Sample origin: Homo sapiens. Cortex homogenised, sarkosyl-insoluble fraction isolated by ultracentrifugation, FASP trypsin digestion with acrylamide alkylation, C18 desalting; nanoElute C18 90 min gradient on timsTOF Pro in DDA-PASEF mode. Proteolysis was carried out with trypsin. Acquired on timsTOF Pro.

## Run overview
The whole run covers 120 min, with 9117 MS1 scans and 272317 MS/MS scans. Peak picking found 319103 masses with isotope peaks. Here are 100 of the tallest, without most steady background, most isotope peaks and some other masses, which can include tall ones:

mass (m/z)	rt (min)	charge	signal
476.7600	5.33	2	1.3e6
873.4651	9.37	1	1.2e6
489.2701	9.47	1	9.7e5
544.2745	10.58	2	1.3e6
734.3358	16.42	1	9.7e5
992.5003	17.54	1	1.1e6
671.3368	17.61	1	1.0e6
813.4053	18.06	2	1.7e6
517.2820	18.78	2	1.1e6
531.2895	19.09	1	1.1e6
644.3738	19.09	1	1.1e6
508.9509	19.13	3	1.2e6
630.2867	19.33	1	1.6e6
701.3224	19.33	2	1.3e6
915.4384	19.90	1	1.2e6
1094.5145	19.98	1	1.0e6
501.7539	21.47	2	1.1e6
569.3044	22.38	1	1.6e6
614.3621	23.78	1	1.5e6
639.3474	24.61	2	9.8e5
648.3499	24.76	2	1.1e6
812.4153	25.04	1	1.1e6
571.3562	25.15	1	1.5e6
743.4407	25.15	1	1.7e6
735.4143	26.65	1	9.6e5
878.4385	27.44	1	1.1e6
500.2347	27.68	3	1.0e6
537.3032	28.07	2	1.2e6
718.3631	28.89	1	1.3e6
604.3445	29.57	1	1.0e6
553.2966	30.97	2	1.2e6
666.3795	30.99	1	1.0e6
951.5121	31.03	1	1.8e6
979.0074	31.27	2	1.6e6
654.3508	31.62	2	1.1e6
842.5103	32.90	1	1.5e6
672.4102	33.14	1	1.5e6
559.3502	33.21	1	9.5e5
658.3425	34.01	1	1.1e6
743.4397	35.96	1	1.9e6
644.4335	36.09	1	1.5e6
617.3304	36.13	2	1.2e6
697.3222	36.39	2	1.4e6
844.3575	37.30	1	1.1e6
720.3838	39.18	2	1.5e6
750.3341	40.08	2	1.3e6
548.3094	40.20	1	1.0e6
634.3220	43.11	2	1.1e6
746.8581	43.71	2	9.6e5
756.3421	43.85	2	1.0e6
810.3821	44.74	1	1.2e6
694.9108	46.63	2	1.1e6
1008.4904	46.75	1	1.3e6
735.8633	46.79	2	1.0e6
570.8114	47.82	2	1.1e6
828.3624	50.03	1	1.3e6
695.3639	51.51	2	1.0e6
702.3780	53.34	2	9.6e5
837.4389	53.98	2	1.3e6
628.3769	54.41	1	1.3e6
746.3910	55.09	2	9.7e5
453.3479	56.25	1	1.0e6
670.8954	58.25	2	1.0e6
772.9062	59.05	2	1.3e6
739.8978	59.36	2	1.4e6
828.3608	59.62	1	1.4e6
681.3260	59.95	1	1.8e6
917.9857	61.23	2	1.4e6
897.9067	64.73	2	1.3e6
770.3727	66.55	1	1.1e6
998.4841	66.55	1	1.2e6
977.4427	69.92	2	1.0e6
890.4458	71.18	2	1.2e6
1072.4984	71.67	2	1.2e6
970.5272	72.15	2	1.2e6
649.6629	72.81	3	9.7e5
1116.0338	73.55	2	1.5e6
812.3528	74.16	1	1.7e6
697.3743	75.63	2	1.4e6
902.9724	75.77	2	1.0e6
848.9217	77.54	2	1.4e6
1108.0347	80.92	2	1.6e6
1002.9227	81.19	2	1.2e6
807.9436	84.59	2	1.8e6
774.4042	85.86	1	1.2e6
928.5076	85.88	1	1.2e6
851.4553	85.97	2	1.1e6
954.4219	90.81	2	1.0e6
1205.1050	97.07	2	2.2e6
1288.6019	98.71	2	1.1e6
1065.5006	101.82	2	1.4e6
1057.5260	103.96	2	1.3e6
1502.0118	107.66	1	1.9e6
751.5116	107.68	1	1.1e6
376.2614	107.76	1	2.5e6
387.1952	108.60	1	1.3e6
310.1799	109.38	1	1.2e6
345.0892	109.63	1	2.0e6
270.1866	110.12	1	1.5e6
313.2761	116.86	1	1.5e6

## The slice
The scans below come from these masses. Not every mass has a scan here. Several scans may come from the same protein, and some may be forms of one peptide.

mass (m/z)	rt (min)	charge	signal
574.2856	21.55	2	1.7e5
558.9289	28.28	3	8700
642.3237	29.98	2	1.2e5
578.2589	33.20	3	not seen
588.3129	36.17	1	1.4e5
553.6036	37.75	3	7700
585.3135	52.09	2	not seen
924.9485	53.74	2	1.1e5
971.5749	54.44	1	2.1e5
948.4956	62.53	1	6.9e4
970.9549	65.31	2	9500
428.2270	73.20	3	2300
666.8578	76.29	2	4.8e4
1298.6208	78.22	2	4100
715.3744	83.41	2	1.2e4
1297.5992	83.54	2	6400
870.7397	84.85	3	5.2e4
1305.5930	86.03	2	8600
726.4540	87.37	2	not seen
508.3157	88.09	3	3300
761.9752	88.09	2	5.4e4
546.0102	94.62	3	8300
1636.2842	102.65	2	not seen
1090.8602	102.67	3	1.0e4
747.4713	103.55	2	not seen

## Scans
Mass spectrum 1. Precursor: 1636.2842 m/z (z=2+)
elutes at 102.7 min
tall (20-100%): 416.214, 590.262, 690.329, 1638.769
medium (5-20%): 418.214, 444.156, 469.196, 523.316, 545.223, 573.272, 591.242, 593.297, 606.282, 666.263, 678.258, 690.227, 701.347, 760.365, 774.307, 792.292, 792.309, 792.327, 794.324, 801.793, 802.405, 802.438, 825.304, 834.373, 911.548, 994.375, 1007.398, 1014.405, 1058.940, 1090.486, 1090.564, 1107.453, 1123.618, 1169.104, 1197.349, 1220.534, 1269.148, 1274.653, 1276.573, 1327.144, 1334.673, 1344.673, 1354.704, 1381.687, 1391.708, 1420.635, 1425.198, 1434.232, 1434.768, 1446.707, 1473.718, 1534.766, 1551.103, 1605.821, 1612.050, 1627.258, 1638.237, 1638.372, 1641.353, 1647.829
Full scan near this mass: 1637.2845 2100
Labelled peaks:
- y4, 416.214
- y5 +C(pam), 590.262
- y7 +LV, 802.405
- y16, 1647.829
- b7, 792.309
- b9 +SD, 994.375
- b10 +I, 1107.453
- b11 +L, 1220.534
- y26-H2O++, 1344.673
- b7-H2O, 774.307
- parent-NH3++, 1627.258
Peptide call: NYDGDVQSDILAQGFGSLGLMTSVLVC(pam)PDGK isolated at M+1
How sure: weak, 45%
Runners-up: NYDGDVQSDILAQ(deam)GFGSLGLMTSVLVC(pam)PDGK - weak, 40%

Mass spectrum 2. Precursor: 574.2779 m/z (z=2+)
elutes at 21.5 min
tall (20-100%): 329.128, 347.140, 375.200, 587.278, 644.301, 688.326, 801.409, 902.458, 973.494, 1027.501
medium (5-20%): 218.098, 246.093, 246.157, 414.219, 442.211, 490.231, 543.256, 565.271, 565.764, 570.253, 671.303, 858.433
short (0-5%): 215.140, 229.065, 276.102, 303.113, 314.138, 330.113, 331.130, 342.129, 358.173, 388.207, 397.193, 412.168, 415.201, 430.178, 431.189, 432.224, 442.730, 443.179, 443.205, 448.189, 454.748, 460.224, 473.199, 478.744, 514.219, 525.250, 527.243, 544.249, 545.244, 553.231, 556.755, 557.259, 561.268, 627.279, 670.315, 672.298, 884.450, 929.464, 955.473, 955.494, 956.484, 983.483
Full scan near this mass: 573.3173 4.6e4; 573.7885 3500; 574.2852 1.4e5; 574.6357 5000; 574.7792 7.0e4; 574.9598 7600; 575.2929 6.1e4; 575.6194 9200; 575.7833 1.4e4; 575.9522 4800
Labelled peaks:
- y2 +AR, 246.157
- y3 +E, 375.200
- y4 +D, 490.231
- y5 +P, 587.278
- y6 +T, 688.326
- y7 +I, 801.409
- y8 +T, 902.458
- y9 +A, 973.494
- b2 +C(pam)A, 246.093
- b3 +T, 347.140
- b4 +I, 460.224
- b5 +T, 561.268
- y3-NH3, 358.173
- y4-NH3, 473.199
- y5-NH3, 570.253
- y6-H2O, 670.315
- y6-NH3, 671.303
- y8-H2O, 884.450
- y8-H2O++, 442.730
- y9-H2O, 955.494
- y9-NH3, 956.484
- y9-NH3++, 478.744
- b3-H2O, 329.128
- b4-H2O, 442.211
- b5-H2O, 543.256
- a2, 218.098
- parent-H2O++, 565.271
- parent-NH3++, 565.764
- int. TI, 215.140
- int. TPD, 314.138
- int. PDE, 342.129
- int. TPDE, 443.179
Peptide call: C(pam)ATITPDEAR
How sure: very strong, 99%

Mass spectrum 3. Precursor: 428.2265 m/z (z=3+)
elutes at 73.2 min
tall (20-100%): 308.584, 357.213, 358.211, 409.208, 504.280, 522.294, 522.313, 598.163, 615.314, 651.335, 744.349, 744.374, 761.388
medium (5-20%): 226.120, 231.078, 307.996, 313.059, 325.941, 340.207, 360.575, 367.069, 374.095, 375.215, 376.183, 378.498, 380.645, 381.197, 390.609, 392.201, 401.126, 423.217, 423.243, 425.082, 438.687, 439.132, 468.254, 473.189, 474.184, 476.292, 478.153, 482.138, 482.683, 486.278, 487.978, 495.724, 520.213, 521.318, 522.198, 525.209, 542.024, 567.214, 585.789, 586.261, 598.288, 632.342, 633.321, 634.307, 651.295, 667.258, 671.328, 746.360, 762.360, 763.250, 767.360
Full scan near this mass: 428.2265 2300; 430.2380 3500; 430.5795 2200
Labelled peaks:
- y3 +FDK, 409.208
- y4 +I, 522.294
- y5 +E, 651.335
- b3 +KDI, 357.213
- b4 +F, 504.280
- b5 +Q, 632.342
- b6 +E, 761.388
- b6++, 381.197
- y5-H2O, 633.321
- y5-NH3, 634.307
- y6-NH3, 762.360
- b2-H2O, 226.120
- b4-H2O, 486.278
- b5-NH3, 615.314
- b6-NH3, 744.349
Peptide call: KDIFQEIFDK
How sure: very strong, 98%

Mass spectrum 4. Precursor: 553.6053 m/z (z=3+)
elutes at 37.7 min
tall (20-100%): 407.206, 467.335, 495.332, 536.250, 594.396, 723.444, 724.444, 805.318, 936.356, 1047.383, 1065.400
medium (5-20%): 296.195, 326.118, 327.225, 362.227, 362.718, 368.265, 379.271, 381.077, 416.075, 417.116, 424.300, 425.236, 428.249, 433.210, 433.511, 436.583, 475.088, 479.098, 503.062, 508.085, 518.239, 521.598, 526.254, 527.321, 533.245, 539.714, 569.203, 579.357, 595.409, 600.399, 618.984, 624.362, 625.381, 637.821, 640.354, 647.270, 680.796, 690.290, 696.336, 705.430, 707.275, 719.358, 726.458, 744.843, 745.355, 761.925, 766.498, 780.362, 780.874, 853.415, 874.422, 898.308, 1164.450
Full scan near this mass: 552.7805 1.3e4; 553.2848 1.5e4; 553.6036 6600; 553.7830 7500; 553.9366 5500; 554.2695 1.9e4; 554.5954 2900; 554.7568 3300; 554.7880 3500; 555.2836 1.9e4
Labelled peaks:
- y3 +MTR, 407.206
- y4 +E, 536.250
- y6 +GD(-h2o), 690.290
- y7 +D, 805.318
- y8 +M, 936.356
- y9 +E, 1065.400
- y10 +V, 1164.450
- y12++ +PV, 680.796
- y13++ +K, 744.843
- y14++ +A, 780.362
- b5, 495.332
- b6 +V, 594.396
- b7 +E, 723.444
- b7++, 362.227
- y4-H2O, 518.239
- y9-H2O, 1047.383
- b7-H2O, 705.430
- a5, 467.335
- int. PVV, 296.195
Peptide call: VAKPVVEMDGD(-h2o)EMTR
How sure: moderate, 80%
Runners-up: VAKPVVEMD(-h2o)GDEMTR - very weak, 5%

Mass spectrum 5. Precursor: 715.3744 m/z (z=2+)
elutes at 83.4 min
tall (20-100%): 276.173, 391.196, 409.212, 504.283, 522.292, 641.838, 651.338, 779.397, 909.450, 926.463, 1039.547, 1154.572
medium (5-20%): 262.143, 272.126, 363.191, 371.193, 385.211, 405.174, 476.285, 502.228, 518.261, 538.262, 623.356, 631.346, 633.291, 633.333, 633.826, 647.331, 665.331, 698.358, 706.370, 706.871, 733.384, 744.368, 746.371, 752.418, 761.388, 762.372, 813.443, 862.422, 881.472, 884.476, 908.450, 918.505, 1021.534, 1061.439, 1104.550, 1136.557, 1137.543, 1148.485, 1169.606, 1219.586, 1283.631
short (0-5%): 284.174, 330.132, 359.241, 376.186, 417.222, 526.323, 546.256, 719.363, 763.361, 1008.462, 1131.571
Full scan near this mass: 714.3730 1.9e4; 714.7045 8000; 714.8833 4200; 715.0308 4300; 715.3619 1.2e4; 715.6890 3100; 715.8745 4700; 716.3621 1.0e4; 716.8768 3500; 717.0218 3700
Relative to scan 3, the neutral mass is about 147.08 Da heavier. Shared peaks include scan 3's y3 and y4. Moved by the same mass: that scan's b3 to 504.283 (b4 here), b6 to 908.450 (b7 here).
Labelled peaks:
- y2 +DK, 262.143
- y3 +F, 409.212
- y4 +I, 522.292
- y7 +FQE, 926.463
- y8 +I, 1039.547
- y9 +D, 1154.572
- y10++ +K, 641.838
- b2 +FK, 276.173
- b3 +D, 391.196
- b4 +I, 504.283
- b7 +FQE, 908.450
- b8 +I, 1021.534
- b10 +FD, 1283.631
- y9-H2O, 1136.557
- y9-NH3, 1137.543
- b5-H2O, 633.333
- a4, 476.285
- parent-H2O++, 706.370
- int. QEI, 371.193
- int. DIF, 376.186
- int. FQE, 405.174
- int. IFQE, 518.261
- parent-H2O++ M+1, 706.871
Peptide call: FKDIFQEIFDK
How sure: very strong, 99%

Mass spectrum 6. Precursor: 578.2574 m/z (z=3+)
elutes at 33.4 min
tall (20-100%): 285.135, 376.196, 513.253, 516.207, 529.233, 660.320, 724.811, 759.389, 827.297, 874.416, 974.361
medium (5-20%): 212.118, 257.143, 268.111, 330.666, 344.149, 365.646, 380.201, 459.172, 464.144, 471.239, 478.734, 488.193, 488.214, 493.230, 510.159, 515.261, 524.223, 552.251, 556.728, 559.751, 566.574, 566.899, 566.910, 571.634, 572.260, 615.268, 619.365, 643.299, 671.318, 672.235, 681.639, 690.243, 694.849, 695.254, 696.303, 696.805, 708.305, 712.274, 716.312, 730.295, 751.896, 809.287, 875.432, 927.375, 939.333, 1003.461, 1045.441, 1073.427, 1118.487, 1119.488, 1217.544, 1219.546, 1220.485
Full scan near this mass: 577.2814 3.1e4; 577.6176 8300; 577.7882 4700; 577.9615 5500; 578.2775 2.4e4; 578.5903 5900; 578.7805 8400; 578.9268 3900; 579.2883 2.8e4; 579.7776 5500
Labelled peaks:
- y3 +NSR, 376.196
- y4 +H, 513.253
- y5 +F, 660.320
- y5++, 330.666
- y6 +V, 759.389
- y6++, 380.201
- y7 +D, 874.416
- y8 +E, 1003.461
- y9 +D, 1118.487
- y9++, 559.751
- y10 +V, 1217.544
- y11++ +C(pam), 696.303
- y12++ +G, 724.811
- y13+++ +H, 529.233
- b2 +FH, 285.135
- b4 +GC(pam), 516.207
- b5 +V, 615.268
- b6 +D, 730.295
- b6++, 365.646
- b8 +ED, 974.361
- b9 +V, 1073.427
- b10 +F, 1220.485
- y5-NH3, 643.299
- y8-H2O++, 493.230
- y12-NH3++, 716.312
- b6-H2O, 712.274
- a2, 257.143
- a9, 1045.441
- parent-H2O+++, 572.260
- int. VDED, 459.172
- y11++ M+1, 696.805
- y9 M+1, 1119.488
Peptide call: FHGC(pam)VDEDVFHNSR
How sure: very strong, 99%

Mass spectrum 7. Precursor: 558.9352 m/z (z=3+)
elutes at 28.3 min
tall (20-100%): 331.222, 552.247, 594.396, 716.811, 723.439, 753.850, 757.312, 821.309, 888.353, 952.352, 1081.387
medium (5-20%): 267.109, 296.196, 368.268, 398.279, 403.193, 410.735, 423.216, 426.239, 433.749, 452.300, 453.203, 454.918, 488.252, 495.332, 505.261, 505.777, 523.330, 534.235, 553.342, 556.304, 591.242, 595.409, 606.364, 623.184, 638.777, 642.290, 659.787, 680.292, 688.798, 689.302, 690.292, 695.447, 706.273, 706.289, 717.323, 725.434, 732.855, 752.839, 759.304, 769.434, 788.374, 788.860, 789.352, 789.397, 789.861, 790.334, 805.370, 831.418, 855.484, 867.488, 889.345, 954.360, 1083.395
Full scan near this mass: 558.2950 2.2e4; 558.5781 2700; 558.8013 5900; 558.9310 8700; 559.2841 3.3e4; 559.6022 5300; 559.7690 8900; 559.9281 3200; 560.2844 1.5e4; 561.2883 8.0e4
Labelled peaks:
- y4, 552.247
- y6 +GD(-h2o), 706.289
- y7 +D, 821.309
- y8 +M, 952.352
- y9 +E, 1081.387
- y12++ +PVV, 688.798
- y13++ +K, 752.839
- y14++ +A, 788.374
- b5, 495.332
- b6 +V, 594.396
- b7 +E, 723.439
- y4-H2O, 534.235
- y6-CH4SO, 642.290
- y7-CH4SO, 757.312
- y8-CH4SO, 888.353
- y12-NH3++, 680.292
- b10-NH3++, 505.261
- a7, 695.447
- int. PVV, 296.196
Peptide call: VAKPVVEMDGD(-h2o)EM(ox)TR
How sure: weak, 55%
Runners-up: VAKPVVEMD(-h2o)GDEM(ox)TR - very weak, 20%; VAKPVVEMDGDEM(ox)T(-h2o)R - very weak, 10%; VAKPVVEMDGDE(-h2o)M(ox)TR - very weak, 5%

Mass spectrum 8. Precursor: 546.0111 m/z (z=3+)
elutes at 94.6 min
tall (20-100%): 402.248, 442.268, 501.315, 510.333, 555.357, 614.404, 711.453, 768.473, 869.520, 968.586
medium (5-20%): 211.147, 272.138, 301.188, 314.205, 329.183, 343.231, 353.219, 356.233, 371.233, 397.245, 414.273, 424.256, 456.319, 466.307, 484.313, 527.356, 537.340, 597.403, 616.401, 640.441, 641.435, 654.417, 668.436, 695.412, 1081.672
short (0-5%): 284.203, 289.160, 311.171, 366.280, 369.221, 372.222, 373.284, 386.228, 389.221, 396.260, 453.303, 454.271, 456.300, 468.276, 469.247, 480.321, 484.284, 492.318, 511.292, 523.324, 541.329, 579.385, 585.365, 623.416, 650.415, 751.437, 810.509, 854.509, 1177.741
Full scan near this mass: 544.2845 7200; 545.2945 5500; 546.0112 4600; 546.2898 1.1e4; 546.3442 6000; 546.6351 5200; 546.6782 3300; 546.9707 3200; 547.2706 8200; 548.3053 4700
Labelled peaks:
- y2 +NR, 289.160
- y3 +L, 402.248
- y4 +V, 501.315
- y5 +L, 614.404
- y6 +P, 711.453
- y6++, 356.233
- y7 +G, 768.473
- y8 +T, 869.520
- y9 +V, 968.586
- y10 +L, 1081.672
- y12++ +LL, 654.417
- b4, 329.183
- b5 +L, 442.268
- b6 +L, 555.357
- b7 +L, 668.436
- y2-NH3, 272.138
- y4-NH3, 484.284
- y7-NH3, 751.437
- y11-NH3, 1177.741
- b4-H2O, 311.171
- b5-H2O, 424.256
- b6-H2O, 537.340
- b7-H2O, 650.415
- a4, 301.188
- a5, 414.273
- a6, 527.356
- a7, 640.441
- int. PL, 211.147
- int. SGLL, 371.233
Peptide call: LASGLLLVTGPLVLNR
How sure: very strong, 99%

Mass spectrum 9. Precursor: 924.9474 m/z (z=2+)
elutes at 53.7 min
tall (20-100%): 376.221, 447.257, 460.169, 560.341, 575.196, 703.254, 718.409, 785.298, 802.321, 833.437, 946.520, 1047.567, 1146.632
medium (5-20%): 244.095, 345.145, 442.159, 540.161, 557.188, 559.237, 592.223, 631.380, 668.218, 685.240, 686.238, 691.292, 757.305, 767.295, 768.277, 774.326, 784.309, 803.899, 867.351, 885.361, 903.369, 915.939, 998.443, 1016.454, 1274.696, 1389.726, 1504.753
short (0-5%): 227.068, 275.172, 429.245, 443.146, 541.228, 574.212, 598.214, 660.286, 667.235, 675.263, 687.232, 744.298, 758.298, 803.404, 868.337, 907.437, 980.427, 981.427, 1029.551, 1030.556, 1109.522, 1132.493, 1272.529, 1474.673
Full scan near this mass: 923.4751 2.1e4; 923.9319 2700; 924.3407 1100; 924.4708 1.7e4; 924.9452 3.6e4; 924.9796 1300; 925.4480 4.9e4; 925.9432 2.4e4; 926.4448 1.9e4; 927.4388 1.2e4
Labelled peaks:
- y2 +QK, 275.172
- y3 +T, 376.221
- y4 +A, 447.257
- y5 +L, 560.341
- y6 +A, 631.380
- y7 +S, 718.409
- y8 +D, 833.437
- y9 +I, 946.520
- y10 +T, 1047.567
- y11 +V, 1146.632
- y12 +Q, 1274.696
- y13 +D, 1389.726
- y14 +D, 1504.753
- y15++ +T, 803.404
- b2 +DQ, 244.095
- b3 +T, 345.145
- b4 +D, 460.169
- b5 +D, 575.196
- b6 +Q, 703.254
- b7 +V, 802.321
- b8 +T, 903.369
- b9 +I, 1016.454
- y4-H2O, 429.245
- y10-H2O, 1029.551
- b2-NH3, 227.068
- b4-H2O, 442.159
- b4-NH3, 443.146
- b5-H2O, 557.188
- b6-H2O, 685.240
- b7-H2O, 784.309
- b7-NH3, 785.298
- b8-H2O, 885.361
- b9-H2O, 998.443
- b12-NH3, 1272.529
- a6, 675.263
- a7, 774.326
- parent-H2O++, 915.939
- y10-H2O M+1, 1030.556
Peptide call: DQTDDQVTIDSALATQK
How sure: very strong, 99%

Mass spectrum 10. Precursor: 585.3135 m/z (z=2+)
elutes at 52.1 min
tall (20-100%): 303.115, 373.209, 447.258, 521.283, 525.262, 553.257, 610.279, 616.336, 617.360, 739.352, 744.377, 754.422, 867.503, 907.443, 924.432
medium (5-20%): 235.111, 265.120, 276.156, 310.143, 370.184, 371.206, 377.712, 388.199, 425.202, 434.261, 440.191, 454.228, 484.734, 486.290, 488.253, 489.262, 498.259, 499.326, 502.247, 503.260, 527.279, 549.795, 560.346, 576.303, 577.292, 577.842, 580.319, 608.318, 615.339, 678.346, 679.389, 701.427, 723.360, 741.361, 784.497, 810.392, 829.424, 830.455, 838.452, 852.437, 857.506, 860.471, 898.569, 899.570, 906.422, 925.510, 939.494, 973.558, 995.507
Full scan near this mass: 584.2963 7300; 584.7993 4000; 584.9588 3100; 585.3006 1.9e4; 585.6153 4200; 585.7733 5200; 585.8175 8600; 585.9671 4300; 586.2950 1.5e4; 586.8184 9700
Labelled peaks:
- y4, 447.258
- y5 +L, 560.346
- y6 +G, 617.360
- y7 +H, 754.422
- y7++, 377.712
- y8 +I, 867.503
- y8++, 434.261
- y9++ +C(pam), 521.283
- y10++ +G, 549.795
- b3 +AGC(pam), 303.115
- b5 +IH, 553.257
- b6 +G, 610.279
- b7 +L, 723.360
- b8 +S, 810.392
- b9 +N, 924.432
- b9-H2O, 906.422
- b10-H2O++, 503.260
- a5, 525.262
- parent-H2O++, 576.303
Peptide call: AGC(pam)IHGLSNVK
How sure: very strong, 99%

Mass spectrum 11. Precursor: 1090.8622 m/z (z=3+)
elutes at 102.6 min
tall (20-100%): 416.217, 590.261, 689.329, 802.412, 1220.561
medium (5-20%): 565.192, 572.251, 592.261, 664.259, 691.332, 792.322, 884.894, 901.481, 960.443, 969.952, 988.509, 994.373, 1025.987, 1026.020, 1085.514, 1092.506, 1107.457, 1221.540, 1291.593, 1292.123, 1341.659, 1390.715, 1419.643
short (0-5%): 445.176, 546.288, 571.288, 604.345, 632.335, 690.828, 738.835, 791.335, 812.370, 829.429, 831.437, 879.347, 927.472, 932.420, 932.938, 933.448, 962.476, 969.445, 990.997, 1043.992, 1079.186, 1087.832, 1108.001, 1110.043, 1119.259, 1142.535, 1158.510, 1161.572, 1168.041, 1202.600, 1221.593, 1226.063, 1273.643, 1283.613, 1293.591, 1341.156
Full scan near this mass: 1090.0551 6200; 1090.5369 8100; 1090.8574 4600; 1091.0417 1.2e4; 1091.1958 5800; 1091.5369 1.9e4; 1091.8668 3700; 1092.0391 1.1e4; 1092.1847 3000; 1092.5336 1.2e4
Labelled peaks:
- y4, 416.217
- y5 +C(pam), 590.261
- y6 +V, 689.329
- y7 +L, 802.412
- y8 +V, 901.481
- y9 +S, 988.509
- y13, 1390.715
- y20++, 1026.020
- b5, 565.192
- b6 +V, 664.259
- b7 +Q, 792.322
- b8 +S, 879.347
- b9 +D, 994.373
- b10 +I, 1107.457
- b11 +L, 1220.561
- b12 +A, 1291.593
- b13 +Q, 1419.643
- y5-H2O, 572.251
- y11-H2O, 1202.600
Peptide call: NYDGDVQSDILAQGFGSLGLMTSVLVC(pam)PDGK
How sure: very strong, 99%

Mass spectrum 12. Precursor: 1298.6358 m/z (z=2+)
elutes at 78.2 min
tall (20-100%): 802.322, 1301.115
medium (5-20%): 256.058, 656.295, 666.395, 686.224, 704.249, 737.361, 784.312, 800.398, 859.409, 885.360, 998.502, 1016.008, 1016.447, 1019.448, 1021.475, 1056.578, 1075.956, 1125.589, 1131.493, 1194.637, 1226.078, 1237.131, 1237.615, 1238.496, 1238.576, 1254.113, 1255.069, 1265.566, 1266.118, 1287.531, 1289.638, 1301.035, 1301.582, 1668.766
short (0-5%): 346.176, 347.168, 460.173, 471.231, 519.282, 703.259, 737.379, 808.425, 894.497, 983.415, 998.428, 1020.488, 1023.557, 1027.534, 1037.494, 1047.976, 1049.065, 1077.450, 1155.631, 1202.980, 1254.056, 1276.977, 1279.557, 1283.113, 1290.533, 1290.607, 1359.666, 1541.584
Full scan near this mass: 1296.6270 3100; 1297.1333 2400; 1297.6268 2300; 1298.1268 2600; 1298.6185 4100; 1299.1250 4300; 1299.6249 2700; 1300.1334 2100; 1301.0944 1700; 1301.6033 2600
Labelled peaks:
- y6, 666.395
- y7 +K(succ), 894.497
- y10 +ATQ, 1194.637
- b4, 460.173
- b6 +DQ, 703.259
- b7 +V, 802.322
- b9 +TI, 1016.447
- b10 +D, 1131.493
- b6-NH3, 686.224
- b7-H2O, 784.312
- b8-H2O, 885.360
- b9-H2O, 998.428
- parent-H2O++, 1289.638
Peptide call: DQTDDQVTIDSALATQK(succ)YSVAVK
How sure: very weak, 25%
Runners-up: DQTDDQVTIDSALATQKYSVAVK(succ) - very weak, 15%

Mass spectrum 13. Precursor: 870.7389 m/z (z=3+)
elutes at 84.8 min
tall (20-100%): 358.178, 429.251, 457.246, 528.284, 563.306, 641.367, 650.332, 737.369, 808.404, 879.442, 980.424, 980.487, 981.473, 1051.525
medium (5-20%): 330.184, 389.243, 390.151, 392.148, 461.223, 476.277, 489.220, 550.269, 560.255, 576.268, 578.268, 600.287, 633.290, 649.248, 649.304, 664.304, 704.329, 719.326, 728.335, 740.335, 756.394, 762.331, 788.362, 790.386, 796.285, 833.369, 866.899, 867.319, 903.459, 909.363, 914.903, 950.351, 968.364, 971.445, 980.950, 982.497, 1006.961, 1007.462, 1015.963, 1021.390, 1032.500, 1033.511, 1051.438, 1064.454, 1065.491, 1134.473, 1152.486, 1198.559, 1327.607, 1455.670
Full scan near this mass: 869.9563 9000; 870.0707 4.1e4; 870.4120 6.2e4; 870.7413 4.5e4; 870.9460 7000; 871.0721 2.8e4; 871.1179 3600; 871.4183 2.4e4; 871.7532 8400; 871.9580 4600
Labelled peaks:
- y3 +LEK, 389.243
- y4 +S, 476.277
- y5 +S, 563.306
- y6 +S, 650.332
- y7 +S, 737.369
- y8 +A, 808.404
- y9 +A, 879.442
- b4, 550.269
- y8-H2O, 790.386
- int. DFE, 392.148
Peptide call: LC(pam)YVALDFEQEM(ox)AMAASSSSLEK
How sure: moderate, 65%
Runners-up: LC(pam)YVALDFEQEMAM(ox)AASSSSLEK - very weak, 20%

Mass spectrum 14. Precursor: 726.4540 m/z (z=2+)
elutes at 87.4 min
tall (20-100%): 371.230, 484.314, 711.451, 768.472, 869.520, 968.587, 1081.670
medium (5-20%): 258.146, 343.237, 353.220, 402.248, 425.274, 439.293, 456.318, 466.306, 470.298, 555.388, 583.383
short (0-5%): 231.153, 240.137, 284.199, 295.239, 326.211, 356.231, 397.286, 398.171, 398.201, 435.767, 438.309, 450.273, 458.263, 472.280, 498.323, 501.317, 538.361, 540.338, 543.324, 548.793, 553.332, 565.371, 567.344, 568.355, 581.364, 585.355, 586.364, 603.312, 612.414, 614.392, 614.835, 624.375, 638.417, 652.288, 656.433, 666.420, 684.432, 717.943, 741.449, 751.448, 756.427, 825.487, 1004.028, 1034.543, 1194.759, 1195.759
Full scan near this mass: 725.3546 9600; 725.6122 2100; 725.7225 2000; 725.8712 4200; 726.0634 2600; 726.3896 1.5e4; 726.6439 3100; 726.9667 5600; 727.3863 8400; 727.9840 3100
Relative to scan 8, the neutral mass is about 184.12 Da lighter. Shared peaks include that scan's y3, y4, y5, y6, y7, y8, y9 and y10. Moved by the same mass: scan 8's b5 to 258.146 (b3 here), b6 to 371.230 (b4 here), b7 to 484.314 (b5 here).
Labelled peaks:
- y3 +LNR, 402.248
- y4 +V, 501.317
- y5 +L, 614.392
- y6 +P, 711.451
- y7 +G, 768.472
- y8 +T, 869.520
- y9 +V, 968.587
- y10 +L, 1081.670
- y11 +L, 1194.759
- b3 +SGL, 258.146
- b4 +L, 371.230
- b5 +L, 484.314
- b6 +V, 583.383
- b7 +T, 684.432
- b8 +G, 741.449
- y7-NH3, 751.448
- b3-H2O, 240.137
- b4-H2O, 353.220
- b5-H2O, 466.306
- b6-H2O, 565.371
- b7-H2O, 666.420
- a4, 343.237
- a5, 456.318
- a6, 555.388
- a7, 656.433
- parent-NH3++, 717.943
- int. GLL, 284.199
- y11 M+1, 1195.759
Peptide call: SGLLLVTGPLVLNR
How sure: very strong, 99%

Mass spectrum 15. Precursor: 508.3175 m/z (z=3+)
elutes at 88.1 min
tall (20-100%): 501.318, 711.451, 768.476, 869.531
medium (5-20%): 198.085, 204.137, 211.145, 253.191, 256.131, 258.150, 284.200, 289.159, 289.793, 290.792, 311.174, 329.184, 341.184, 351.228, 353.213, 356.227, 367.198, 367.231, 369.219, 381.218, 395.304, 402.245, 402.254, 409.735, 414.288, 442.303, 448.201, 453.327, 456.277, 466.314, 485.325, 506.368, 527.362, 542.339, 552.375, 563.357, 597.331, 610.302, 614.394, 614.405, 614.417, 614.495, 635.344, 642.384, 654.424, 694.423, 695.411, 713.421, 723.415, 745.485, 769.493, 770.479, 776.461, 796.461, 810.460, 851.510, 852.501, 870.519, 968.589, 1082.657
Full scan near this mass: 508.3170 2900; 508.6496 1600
Against scan 14, the neutral mass is about 71.04 Da heavier. The peaks in common include scan 14's y3, y4, y5, y6, y7, y8 and y9. Moved by the same mass: scan 14's b3 to 329.184 (b4 here), b6 to 654.424 (b7 here).
Labelled peaks:
- y2 +NR, 289.159
- y3 +L, 402.245
- y4 +V, 501.318
- y5 +L, 614.394
- y6 +P, 711.451
- y6++, 356.227
- y7 +G, 768.476
- y8 +T, 869.531
- y9 +V, 968.589
- b4, 329.184
- b7 +LLV, 654.424
- y6-NH3, 694.423
- y8-H2O, 851.510
- y8-NH3, 852.501
- b3-H2O, 198.085
- b4-H2O, 311.174
- int. PL, 211.145
- int. TGP, 256.131
- int. GPLV, 367.231
Peptide call: ASGLLLVTGPLVLNR
How sure: very strong, 99%

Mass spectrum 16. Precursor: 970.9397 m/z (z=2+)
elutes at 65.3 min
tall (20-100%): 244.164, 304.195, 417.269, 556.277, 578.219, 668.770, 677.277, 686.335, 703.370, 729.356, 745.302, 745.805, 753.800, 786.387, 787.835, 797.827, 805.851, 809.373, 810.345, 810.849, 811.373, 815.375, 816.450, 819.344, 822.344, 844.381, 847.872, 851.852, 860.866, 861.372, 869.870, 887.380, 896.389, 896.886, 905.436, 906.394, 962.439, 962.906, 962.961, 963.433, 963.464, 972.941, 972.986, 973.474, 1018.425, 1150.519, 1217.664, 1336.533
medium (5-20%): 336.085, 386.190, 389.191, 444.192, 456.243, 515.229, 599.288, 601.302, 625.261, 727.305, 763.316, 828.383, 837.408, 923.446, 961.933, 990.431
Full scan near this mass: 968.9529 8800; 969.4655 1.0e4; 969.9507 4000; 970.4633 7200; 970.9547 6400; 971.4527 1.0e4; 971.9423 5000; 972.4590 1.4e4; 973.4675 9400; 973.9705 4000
Labelled peaks:
- y4, 417.269
- y9, 923.446
- b3 +TFH, 386.190
- b4 +E, 515.229
- b6 +TL, 729.356
- b7 +D, 844.381
- b8 +C(pam), 1018.425
- b10++ +C(pam)G, 625.261
- b11 +S, 1336.533
- b11++, 668.770
- b14++ +STL, 819.344
- b15++ +T, 869.870
- y9-H2O, 905.436
- b13-H2O++, 753.800
- b14-H2O++, 810.345
- b15-H2O++, 860.866
- b16-H2O++, 896.389
- a8, 990.431
- parent-H2O++, 961.933
- parent-NH3++, 962.439
- b15-H2O++ M+1, 861.372
- b16-H2O++ M+1, 896.886
Peptide call: TFHETLDC(pam)C(pam)GSSTLTAL
How sure: very strong, 99%

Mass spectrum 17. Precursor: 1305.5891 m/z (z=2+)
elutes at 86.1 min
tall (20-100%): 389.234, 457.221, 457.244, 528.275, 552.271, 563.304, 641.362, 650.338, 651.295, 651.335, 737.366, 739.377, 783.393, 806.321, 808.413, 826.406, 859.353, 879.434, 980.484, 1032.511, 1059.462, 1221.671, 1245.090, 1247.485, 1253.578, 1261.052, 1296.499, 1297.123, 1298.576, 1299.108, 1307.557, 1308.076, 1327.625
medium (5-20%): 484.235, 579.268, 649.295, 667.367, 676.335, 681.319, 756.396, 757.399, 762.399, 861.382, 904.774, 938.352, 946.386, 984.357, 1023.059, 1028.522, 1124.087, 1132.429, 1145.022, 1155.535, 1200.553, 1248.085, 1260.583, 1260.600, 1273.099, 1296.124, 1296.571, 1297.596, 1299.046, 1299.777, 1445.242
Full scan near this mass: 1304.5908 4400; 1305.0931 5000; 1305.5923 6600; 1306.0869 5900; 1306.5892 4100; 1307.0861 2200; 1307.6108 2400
Labelled peaks:
- y3 +LEK, 389.234
- y5 +SS, 563.304
- y6 +S, 650.338
- y7 +S, 737.366
- y8 +A, 808.413
- y9 +A, 879.434
- b10, 1253.578
- parent-H2O++, 1296.571
Peptide call: LC(pam)YVALDFEQEM(ox)AMAASSSSLEK
How sure: moderate, 75%
Runners-up: LC(pam)YVALDFEQEMAM(ox)AASSSSLEK - very weak, 15%

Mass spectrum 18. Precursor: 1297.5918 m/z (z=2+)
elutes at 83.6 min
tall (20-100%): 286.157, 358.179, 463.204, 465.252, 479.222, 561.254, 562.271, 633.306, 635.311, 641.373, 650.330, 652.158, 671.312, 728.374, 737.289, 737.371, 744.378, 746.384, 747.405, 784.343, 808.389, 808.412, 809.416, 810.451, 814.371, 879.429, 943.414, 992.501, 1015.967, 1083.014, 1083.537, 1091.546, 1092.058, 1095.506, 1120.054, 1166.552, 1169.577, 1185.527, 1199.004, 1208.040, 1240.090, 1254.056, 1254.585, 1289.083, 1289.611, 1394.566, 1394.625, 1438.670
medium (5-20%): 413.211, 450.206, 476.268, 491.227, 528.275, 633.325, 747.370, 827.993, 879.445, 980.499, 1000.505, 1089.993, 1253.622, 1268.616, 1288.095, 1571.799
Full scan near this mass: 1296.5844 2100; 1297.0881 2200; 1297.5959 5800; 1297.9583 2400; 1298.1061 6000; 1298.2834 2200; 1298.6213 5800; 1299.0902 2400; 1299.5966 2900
Labelled peaks:
- y4, 476.268
- y6 +SS, 650.330
- y7 +S, 737.371
- y8 +A, 808.412
- y9 +A, 879.445
- y13++, 671.312
- y6-NH3, 633.306
- parent-NH3++, 1289.083
Peptide call: LC(pam)YVALDFEQEMAMAASSSSLEK
How sure: strong, 90%

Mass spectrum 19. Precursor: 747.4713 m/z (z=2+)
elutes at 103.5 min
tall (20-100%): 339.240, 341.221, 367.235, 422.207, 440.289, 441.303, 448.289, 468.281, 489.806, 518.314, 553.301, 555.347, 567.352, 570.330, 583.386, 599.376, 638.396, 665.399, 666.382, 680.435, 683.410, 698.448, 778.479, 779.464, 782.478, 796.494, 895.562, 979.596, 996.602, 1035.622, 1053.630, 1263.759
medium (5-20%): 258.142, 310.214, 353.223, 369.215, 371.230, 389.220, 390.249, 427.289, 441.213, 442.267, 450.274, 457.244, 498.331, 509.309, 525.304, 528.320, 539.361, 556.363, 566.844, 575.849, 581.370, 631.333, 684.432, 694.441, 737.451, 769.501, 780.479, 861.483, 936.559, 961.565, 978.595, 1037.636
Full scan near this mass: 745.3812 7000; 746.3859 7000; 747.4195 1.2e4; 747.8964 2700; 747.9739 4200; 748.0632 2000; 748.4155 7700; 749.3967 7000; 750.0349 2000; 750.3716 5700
Labelled peaks:
- y4, 441.303
- y5 +G, 498.331
- y6 +T, 599.376
- y7 +V, 698.448
- b5, 457.244
- b6 +L, 570.330
- b7 +L, 683.410
- b8 +L, 796.494
- b9 +V, 895.562
- b10 +T, 996.602
- b11 +G, 1053.630
- b13 +PL, 1263.759
- y6-H2O, 581.370
- y7-H2O, 680.435
- b6-NH3, 553.301
- b7-H2O, 665.399
- b7-NH3, 666.382
- b8-H2O, 778.479
- b8-NH3, 779.464
- b10-H2O, 978.595
- b10-NH3, 979.596
- b11-H2O, 1035.622
- int. PLV, 310.214
- int. GPLV, 367.235
- int. TGPL, 369.215
- int. SGLL, 371.230
- int. LLVT, 427.289
Peptide call: QLASGLLLVTGPLVL
How sure: very strong, 99%

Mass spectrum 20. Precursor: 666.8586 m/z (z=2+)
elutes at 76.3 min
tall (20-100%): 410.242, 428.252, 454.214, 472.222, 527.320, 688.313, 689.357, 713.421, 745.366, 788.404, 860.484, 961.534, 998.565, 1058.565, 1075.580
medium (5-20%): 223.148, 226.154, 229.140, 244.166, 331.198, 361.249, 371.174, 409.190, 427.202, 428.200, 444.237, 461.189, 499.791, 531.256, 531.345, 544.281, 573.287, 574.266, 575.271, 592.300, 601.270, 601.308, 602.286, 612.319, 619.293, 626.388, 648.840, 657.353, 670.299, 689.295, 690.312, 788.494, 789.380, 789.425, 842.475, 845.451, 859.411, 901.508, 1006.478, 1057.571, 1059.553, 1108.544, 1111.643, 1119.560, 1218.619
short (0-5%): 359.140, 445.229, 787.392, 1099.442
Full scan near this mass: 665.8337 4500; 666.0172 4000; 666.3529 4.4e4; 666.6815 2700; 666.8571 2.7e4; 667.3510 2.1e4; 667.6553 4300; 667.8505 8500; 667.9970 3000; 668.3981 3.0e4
Labelled peaks:
- y6, 745.366
- y7 +N, 859.411
- y8 +F, 1006.478
- y9 +L, 1119.560
- parent-H2O++, 657.353
Peptide call: VILFNPLDAC(pam)R isolated at M+1
How sure: moderate, 80%

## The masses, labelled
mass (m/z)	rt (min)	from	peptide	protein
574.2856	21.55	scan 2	C(pam)ATITPDEAR	IDH2
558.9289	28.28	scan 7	VAKPVVEMDGD(-h2o)EM(ox)TR (site uncertain)	IDH2
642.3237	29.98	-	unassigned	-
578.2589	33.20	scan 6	FHGC(pam)VDEDVFHNSR	STON2
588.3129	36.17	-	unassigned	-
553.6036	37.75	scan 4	VAKPVVEMDGD(-h2o)EMTR (site uncertain)	IDH2
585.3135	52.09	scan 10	AGC(pam)IHGLSNVK	IDH2
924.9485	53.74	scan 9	DQTDDQVTIDSALATQK	IDH2
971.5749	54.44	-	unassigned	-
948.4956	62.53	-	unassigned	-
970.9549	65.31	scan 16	TFHETLDC(pam)C(pam)GSSTLTAL	CD81
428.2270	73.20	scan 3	KDIFQEIFDK	IDH2
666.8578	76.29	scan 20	VILFNPLDAC(pam)R isolated at M+1 (uncertain)	STON2, if the peptide is right
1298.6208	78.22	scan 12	DQTDDQVTIDSALATQK(succ)YSVAVK (only a guess)	IDH2, if the peptide is right
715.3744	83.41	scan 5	FKDIFQEIFDK	IDH2
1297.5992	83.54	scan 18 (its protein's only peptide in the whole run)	LC(pam)YVALDFEQEMAMAASSSSLEK	POTEI (rests on one peptide)
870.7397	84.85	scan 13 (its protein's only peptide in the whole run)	LC(pam)YVALDFEQEM(ox)AMAASSSSLEK (site uncertain)	POTEI (rests on one peptide)
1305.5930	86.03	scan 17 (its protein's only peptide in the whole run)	LC(pam)YVALDFEQEM(ox)AMAASSSSLEK (site uncertain)	POTEI (rests on one peptide)
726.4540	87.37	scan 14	SGLLLVTGPLVLNR	RPL6
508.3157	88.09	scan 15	ASGLLLVTGPLVLNR	RPL6
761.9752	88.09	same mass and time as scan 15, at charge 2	ASGLLLVTGPLVLNR	RPL6
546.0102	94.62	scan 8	LASGLLLVTGPLVLNR	RPL6
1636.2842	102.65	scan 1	NYDGDVQSDILAQGFGSLGLMTSVLVC(pam)PDGK isolated at M+1 (uncertain)	IDH2
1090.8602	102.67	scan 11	NYDGDVQSDILAQGFGSLGLMTSVLVC(pam)PDGK	IDH2
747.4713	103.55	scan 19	QLASGLLLVTGPLVL	RPL6

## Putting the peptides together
- Scans 1, 2, 3, 4, 5, 7, 9, 10 and 11: 7 peptides of Isocitrate dehydrogenase [NADP], mitochondrial (IDH2, P48735). These scans cover residues 46-60, 90-106, 113-122, 262-272, 310-340 and 416-426 of its 452 residues. Scan 12 may belong here too.
- Scans 8, 14, 15 and 19: 4 peptides of Large ribosomal subunit protein eL6 (RPL6, Q02878). These scans cover residues 167-183 of its 288 residues.